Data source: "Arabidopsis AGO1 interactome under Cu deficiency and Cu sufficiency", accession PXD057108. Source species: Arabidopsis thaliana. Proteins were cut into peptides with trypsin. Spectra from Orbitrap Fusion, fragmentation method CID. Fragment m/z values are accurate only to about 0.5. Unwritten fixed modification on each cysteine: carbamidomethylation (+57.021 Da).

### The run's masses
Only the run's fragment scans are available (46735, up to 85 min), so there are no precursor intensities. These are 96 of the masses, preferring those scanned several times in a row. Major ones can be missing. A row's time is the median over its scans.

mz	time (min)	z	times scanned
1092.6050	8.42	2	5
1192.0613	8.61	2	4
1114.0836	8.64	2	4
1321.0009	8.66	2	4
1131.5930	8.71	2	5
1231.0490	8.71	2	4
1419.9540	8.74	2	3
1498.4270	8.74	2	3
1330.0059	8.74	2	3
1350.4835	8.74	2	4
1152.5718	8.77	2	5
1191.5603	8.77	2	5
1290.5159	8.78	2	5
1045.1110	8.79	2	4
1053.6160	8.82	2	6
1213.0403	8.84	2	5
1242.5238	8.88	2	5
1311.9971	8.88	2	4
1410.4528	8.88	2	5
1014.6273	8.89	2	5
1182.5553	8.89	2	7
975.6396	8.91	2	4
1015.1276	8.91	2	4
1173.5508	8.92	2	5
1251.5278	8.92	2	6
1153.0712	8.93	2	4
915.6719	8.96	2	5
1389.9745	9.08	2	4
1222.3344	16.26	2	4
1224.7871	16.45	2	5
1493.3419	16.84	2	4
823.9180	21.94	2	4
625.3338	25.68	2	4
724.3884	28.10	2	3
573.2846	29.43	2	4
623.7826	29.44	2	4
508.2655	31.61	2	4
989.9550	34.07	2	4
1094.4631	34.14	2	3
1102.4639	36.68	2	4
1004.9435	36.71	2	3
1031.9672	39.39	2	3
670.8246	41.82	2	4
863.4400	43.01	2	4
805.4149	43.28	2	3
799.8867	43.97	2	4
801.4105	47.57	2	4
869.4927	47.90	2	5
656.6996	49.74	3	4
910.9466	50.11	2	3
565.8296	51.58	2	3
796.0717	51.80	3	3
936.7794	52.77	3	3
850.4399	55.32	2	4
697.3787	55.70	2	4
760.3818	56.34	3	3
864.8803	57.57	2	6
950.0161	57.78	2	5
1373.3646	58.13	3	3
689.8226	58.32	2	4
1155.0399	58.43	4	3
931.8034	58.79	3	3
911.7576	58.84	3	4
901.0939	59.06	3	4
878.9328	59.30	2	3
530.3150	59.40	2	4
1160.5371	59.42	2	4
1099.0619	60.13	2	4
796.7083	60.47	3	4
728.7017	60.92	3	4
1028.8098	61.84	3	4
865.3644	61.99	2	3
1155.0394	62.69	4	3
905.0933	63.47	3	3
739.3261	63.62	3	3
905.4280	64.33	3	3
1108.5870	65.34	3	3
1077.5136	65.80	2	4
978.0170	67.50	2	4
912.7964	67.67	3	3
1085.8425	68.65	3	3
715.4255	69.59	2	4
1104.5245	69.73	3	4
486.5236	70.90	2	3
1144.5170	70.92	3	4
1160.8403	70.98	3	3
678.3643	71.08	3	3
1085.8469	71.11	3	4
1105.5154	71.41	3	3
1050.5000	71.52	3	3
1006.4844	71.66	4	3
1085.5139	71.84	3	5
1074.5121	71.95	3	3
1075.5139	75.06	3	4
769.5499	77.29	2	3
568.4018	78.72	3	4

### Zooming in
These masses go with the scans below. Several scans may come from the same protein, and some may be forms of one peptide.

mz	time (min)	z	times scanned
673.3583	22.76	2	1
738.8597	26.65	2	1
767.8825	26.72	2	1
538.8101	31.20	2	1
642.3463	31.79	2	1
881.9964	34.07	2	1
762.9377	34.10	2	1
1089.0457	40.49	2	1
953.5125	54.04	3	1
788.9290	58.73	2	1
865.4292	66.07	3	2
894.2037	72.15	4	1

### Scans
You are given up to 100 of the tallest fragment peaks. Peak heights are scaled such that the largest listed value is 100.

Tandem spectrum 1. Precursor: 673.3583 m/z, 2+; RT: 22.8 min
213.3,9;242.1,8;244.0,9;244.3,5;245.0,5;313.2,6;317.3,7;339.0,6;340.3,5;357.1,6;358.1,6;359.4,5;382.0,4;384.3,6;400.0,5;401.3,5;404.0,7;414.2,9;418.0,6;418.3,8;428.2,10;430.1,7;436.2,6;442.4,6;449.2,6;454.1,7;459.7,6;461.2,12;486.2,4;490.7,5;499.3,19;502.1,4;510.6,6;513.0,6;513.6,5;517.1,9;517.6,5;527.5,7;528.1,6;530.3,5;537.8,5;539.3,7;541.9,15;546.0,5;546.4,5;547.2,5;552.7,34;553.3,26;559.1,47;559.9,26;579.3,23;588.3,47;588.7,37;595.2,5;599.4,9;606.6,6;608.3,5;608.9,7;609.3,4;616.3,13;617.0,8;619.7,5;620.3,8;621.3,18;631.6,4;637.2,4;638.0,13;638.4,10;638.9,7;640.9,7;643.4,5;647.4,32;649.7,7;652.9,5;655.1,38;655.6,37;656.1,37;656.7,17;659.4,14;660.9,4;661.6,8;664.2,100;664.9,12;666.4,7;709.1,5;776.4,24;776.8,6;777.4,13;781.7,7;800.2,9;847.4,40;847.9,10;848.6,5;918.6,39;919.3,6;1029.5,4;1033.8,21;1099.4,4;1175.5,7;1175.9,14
Annotated peaks: y3 (317.3), y4 (418.3), y5 (546.4), y6 (647.4), y7 (776.4), y8 (847.4), y9 (918.6), y10 (1033.8), y11++ (552.7), y12++ (588.3), y13++ (638.0), b3 (242.1), b4 (313.2), b5 (428.2), b6 (499.3), b9 (800.2), b11 (1029.5), y4-NH3 (401.3), precursor-H2O++ (664.2)
Candidates, best first:
1. AVAADAAETKTAAR [very high, 99%]

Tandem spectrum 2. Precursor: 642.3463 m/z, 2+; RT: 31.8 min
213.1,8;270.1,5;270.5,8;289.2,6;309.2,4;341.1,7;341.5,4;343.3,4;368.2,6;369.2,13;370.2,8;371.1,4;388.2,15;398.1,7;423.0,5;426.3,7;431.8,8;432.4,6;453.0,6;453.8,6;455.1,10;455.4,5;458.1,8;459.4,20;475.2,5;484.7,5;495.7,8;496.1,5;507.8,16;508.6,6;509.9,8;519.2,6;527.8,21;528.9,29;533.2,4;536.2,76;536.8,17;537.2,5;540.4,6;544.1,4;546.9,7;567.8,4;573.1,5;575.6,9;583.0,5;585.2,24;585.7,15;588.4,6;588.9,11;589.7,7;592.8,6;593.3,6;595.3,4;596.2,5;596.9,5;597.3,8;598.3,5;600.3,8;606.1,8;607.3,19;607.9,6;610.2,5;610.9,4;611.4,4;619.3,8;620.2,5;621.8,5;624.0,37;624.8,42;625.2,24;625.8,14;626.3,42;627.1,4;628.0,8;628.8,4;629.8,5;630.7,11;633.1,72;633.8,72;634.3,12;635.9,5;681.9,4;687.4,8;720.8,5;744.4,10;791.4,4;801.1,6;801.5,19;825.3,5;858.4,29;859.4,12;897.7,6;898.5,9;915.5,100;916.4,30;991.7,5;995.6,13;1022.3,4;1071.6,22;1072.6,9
Annotated peaks: y2 (289.2), y3 (388.2), y4 (459.4), y6 (687.4), y7 (744.4), y8 (801.5), y9 (858.4), y10 (915.5), y11++ (507.8), y12 (1071.6), y12++ (536.2), b4 (369.2), b5 (426.3), b7 (540.4), b8 (597.3), b12 (995.6), a6 (455.4), precursor-H2O++ (633.8), y9 M+1 (859.4), y10 M+1 (916.4), y12 M+1 (1072.6)
Candidates, best first:
1. VIGVGGGGNNAVNR [very high, 99%]

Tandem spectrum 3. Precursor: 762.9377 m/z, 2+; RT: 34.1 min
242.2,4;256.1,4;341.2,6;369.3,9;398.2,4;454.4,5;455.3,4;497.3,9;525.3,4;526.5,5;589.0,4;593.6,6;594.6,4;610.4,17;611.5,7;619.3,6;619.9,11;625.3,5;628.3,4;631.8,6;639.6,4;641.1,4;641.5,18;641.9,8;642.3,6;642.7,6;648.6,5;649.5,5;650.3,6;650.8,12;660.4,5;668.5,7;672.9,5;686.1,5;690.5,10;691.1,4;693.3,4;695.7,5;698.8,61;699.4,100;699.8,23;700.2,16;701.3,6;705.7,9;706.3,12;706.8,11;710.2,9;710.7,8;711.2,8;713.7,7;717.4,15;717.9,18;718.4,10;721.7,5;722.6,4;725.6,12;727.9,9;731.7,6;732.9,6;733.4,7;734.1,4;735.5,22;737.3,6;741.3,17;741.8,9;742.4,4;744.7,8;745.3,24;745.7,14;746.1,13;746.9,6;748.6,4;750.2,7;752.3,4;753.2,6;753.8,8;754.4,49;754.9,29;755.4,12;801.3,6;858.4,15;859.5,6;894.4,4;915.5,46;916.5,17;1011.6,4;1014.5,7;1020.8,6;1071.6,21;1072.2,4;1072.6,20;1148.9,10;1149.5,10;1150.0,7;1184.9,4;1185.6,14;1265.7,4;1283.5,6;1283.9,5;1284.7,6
Compared with scan 2, the neutral mass is about 241.18 Da heavier. Recurring here: scan 2's y8, y9, y10 and y12. Shifted by that mass: scan 2's b4 to 610.4 (b6 here).
Annotated peaks: y8 (801.3), y9 (858.4), y10 (915.5), y11 (1014.5), y12 (1071.6), b2 (242.2), b3 (341.2), b4 (454.4), b6 (610.4), b7-NH3 (650.3), precursor-H2O++ (754.4), b6 M+1 (611.5), y9 M+1 (859.5), y10 M+1 (916.5)
Candidates, best first:
1. IKVIGVGGGGNNAVNR [very high, 99%]

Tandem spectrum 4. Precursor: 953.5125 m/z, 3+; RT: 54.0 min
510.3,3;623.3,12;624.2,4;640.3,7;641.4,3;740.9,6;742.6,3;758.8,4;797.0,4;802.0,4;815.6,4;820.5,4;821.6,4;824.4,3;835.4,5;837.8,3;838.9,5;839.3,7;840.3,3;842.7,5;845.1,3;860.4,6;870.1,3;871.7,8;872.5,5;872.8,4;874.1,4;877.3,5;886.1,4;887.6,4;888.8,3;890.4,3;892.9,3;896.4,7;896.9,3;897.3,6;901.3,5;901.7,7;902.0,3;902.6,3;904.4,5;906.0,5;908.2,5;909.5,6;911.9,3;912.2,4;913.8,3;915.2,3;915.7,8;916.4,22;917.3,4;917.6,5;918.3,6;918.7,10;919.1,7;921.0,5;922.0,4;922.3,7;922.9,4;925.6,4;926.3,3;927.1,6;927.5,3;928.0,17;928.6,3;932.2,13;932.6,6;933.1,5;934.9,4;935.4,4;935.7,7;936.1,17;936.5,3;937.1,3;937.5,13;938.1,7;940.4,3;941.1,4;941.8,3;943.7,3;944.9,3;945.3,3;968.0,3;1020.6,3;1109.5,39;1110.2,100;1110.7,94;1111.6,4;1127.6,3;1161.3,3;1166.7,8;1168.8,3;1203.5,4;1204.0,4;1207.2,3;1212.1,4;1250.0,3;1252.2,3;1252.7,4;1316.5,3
Annotated peaks: no ion series assigned
Candidates, best first: unidentified

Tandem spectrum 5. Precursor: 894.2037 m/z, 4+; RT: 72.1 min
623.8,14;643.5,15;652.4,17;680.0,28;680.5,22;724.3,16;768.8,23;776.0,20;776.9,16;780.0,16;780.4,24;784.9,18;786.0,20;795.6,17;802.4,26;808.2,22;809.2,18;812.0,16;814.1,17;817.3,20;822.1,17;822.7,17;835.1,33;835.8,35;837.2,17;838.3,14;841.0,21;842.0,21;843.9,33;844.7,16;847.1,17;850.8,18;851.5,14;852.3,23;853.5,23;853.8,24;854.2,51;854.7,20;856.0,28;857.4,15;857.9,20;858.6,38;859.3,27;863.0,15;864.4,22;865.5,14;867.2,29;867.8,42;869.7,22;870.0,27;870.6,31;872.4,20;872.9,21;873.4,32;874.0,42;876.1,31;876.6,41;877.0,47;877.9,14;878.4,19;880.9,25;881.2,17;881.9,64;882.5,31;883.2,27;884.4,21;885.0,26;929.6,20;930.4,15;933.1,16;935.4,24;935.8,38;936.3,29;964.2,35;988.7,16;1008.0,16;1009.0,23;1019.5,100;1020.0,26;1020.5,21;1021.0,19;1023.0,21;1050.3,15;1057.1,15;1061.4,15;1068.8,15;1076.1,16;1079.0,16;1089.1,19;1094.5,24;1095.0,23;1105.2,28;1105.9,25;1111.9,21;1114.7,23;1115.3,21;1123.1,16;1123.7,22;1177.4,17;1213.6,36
Annotated peaks: y7 (780.4), y16++ (854.2), y17++ (935.8), y19++ (1019.5), y21++ (1105.2), b7 (851.5)
Candidates, best first:
1. QYFLGLEKGLAGSGNPAYPGGPFFNPLGFGKDEK selected as M+1 [very low, 30%]
2. none of these [moderate, 70%]

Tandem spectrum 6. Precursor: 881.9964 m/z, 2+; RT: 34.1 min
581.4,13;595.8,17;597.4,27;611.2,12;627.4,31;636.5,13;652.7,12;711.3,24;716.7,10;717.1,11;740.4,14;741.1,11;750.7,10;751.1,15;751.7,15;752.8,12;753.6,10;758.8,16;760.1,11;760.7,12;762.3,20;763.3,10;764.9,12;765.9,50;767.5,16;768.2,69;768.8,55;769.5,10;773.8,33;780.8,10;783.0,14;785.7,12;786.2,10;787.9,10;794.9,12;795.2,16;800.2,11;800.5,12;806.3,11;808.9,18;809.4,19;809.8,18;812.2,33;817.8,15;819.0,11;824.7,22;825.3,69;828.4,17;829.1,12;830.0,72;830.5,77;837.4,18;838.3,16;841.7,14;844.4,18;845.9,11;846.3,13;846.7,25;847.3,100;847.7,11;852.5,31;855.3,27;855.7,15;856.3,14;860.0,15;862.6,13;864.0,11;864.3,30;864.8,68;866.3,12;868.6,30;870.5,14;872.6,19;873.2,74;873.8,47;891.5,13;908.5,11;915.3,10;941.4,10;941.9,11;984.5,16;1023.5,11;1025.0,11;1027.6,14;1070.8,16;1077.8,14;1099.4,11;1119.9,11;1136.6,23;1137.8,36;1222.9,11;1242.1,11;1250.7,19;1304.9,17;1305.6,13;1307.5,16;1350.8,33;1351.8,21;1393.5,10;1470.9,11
Annotated peaks: y8 (908.5), y9 (1023.5), y10 (1136.6), y12 (1350.8), y15++ (846.7), b6 (627.4), b7 (740.4), precursor-H2O++ (873.2), precursor-NH3++ (873.8), y12 M+1 (1351.8)
Candidates, best first:
1. AKNVTILDQSPHQLAK [very high, 99%]

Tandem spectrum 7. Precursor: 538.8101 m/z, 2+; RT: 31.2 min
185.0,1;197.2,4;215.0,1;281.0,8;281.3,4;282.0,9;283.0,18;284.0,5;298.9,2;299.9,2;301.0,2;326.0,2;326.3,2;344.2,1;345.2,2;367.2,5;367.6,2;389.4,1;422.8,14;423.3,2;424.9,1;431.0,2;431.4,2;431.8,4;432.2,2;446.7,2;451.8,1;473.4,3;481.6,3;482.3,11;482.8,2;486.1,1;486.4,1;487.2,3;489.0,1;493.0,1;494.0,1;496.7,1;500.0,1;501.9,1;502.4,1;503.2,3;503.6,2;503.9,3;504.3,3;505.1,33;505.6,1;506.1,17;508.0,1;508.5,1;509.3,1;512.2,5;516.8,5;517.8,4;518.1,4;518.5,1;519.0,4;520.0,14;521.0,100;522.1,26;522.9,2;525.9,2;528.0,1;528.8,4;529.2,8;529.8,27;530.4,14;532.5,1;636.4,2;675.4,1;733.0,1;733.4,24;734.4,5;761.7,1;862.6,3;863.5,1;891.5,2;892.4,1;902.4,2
Annotated peaks: y4 (473.4), y6 (733.4), y7 (862.6), y7++ (431.8), y8++ (482.3), y7-H2O++ (422.8), b2-H2O (197.2), precursor-H2O++ (529.8), y6 M+1 (734.4), y7 M+1 (863.5)
Candidates, best first:
1. LTEPYKGIR [very high, 99%]

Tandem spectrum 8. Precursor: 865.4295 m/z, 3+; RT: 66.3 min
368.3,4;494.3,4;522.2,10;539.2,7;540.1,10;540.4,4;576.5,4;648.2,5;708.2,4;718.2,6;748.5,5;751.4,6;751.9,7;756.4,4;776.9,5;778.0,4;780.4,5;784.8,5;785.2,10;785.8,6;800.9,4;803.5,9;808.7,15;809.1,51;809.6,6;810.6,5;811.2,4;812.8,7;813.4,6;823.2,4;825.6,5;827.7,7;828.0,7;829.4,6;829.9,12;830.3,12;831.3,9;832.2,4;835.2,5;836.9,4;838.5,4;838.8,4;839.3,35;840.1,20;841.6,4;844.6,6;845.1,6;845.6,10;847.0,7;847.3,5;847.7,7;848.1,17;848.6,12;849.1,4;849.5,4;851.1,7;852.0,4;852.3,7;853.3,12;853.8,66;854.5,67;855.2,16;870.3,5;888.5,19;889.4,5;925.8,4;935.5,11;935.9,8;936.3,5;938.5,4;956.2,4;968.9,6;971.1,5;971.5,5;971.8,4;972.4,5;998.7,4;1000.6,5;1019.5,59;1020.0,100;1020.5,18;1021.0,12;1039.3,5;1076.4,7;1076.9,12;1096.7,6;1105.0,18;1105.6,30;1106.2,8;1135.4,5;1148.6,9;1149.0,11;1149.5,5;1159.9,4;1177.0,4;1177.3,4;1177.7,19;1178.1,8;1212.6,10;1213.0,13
Annotated peaks: y7 (780.4), y16++ (853.8), y17++ (935.5), y19++ (1019.5), y20++ (1076.9), y21++ (1105.0), y22++ (1149.0), y23+++ (785.2), y24++ (1213.0), y24+++ (809.1), b10 (888.5), b10 M+1 (889.4)
Candidates, best first:
1. GLAGSGNPAYPGGPFFNPLGFGKDEK [very high, 99%]

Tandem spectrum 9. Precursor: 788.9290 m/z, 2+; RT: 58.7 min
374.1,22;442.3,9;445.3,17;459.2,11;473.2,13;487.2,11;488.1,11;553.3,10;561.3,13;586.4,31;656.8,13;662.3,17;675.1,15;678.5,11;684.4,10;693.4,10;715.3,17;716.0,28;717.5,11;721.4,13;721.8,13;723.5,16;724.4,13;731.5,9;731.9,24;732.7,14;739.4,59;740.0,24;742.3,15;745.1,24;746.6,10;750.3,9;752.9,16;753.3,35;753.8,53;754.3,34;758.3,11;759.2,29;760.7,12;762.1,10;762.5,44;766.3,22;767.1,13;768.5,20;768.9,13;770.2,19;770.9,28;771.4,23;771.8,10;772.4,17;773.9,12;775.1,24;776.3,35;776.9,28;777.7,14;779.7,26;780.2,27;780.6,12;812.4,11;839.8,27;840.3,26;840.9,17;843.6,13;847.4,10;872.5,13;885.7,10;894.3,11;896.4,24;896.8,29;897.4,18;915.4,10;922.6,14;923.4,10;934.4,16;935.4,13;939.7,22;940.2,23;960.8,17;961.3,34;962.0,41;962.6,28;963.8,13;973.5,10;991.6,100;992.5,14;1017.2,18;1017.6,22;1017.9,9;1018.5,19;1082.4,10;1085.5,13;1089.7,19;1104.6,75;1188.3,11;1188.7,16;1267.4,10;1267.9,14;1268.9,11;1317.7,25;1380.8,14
Annotated peaks: y6 (746.6), y7 (847.4), y8 (934.4), y9 (991.6), y10 (1104.6), y11 (1267.9), y12 (1380.8), y13++ (739.4), b4 (473.2), b5 (586.4), b11 (1188.7), b12 (1317.7), a4 (445.3), precursor-H2O++ (780.2), y9 M+1 (992.5), y11 M+1 (1268.9)
Candidates, best first:
1. VPLYIGSTEEVEKL [very high, 99%]

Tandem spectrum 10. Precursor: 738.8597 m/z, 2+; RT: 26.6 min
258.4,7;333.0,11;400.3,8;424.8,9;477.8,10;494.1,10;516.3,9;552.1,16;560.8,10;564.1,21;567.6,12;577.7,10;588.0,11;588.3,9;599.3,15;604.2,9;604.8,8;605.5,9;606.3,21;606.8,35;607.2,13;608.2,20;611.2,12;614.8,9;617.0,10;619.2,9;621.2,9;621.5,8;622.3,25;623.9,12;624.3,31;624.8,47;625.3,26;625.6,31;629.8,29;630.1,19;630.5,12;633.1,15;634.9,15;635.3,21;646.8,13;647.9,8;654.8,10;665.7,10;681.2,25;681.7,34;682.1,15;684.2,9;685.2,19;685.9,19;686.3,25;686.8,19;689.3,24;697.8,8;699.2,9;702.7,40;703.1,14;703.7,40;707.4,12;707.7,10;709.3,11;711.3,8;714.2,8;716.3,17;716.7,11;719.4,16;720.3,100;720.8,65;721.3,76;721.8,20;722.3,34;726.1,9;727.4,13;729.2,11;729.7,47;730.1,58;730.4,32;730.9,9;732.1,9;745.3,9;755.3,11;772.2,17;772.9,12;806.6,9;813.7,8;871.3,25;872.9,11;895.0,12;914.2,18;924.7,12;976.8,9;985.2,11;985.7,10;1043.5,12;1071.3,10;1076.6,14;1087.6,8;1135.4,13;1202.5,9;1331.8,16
Annotated peaks: y3 (333.0), y6 (564.1), y7 (635.3), y8 (772.2), y9 (871.3), y11 (1043.5), y13++ (629.8), b6 (606.3), b11 (1087.6), b6-H2O (588.3), precursor-H2O++ (730.1)
Candidates, best first:
1. FATNGDVHASSGVSK [high, 90%]

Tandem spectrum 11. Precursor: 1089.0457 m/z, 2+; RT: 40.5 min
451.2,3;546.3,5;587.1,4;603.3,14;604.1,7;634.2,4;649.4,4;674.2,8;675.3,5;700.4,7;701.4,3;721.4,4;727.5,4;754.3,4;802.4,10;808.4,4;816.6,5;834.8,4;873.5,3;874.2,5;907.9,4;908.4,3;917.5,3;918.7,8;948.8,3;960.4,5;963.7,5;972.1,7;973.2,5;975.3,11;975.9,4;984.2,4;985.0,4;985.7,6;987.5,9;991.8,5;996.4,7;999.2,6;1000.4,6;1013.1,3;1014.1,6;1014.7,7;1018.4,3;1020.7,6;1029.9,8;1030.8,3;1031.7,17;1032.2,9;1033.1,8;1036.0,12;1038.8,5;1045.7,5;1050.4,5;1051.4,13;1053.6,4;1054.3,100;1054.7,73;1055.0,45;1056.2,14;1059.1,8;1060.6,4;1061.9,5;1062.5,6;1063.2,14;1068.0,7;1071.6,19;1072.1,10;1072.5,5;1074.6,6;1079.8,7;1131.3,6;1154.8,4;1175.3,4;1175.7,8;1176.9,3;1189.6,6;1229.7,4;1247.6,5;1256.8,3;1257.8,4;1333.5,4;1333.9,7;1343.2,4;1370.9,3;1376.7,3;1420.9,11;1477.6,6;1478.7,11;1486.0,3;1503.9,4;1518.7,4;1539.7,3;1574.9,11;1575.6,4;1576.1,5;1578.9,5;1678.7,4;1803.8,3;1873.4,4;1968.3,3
Annotated peaks: y5 (546.3), y6 (603.3), y7 (674.2), y8 (802.4), y9 (873.5), y10 (987.5), y11 (1074.6), y12 (1175.7), y14 (1333.9), y15 (1420.9), y16 (1477.6), y17 (1578.9), b7 (700.4), b16 (1503.9), b17 (1574.9), y13-NH3 (1229.7), a9 (816.6), y7 M+1 (675.3), b7 M+1 (701.4), y12 M+1 (1176.9)
Candidates, best first:
1. AVIESVTGSSATSNAQAGGNSIR [high, 90%]

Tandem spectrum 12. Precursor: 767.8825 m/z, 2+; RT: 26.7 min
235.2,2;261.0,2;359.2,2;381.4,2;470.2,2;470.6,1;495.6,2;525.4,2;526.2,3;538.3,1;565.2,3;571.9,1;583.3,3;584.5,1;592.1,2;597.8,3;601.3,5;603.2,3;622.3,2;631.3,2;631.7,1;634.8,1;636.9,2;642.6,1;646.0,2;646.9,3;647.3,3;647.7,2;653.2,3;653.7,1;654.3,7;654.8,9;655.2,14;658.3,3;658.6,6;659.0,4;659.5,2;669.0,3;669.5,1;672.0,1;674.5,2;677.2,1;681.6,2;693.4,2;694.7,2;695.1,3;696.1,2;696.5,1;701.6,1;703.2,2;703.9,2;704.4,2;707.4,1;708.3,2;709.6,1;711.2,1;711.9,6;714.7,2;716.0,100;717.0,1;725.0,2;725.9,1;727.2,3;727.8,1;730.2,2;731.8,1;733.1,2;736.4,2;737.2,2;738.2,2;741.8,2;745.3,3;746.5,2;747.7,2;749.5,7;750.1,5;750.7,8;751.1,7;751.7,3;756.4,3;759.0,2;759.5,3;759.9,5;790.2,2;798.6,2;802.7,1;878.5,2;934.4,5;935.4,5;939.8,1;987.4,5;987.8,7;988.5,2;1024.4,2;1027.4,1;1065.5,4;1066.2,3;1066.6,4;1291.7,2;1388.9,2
Annotated peaks: y2 (261.0), y9 (934.4), y10 (1065.5), y12++ (655.2), b4 (470.2), b5 (601.3), b6 (658.3), b7 (745.3), b5-H2O (583.3), precursor-H2O++ (759.0), b5-H2O M+1 (584.5)
Candidates, best first:
1. LLDKMGSSGQQENK [high, 90%]

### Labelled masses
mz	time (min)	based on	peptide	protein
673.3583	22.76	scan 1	AVAADAAETKTAAR	CFBP1
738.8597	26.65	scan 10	FATNGDVHASSGVSK	SNL2
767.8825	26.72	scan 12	LLDKMGSSGQQENK	FTSZ1
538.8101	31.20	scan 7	LTEPYKGIR	AAC2
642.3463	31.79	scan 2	VIGVGGGGNNAVNR	FTSZ1
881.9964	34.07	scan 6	AKNVTILDQSPHQLAK	VTE3
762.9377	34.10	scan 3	IKVIGVGGGGNNAVNR	FTSZ1
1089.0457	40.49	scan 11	AVIESVTGSSATSNAQAGGNSIR	GLE1
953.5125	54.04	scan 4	not assigned	-
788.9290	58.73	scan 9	VPLYIGSTEEVEKL	CFBP1
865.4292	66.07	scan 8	GLAGSGNPAYPGGPFFNPLGFGKDEK	LHCA3
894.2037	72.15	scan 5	QYFLGLEKGLAGSGNPAYPGGPFFNPLGFGKDEK selected as M+1 (only a guess)	LHCA3, if the peptide is right

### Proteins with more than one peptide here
- Scans 1 and 9: 2 peptides of Fructose-1,6-bisphosphatase 1, chloroplastic (CFBP1, P25851). These scans cover residues 60-73 and 399-412 of its 417 residues.
- Scans 2, 3 and 12: 3 peptides of Cell division protein FtsZ homolog 1, chloroplastic (FTSZ1, Q42545). These scans cover residues 76-91 and 394-407 of its 433 residues.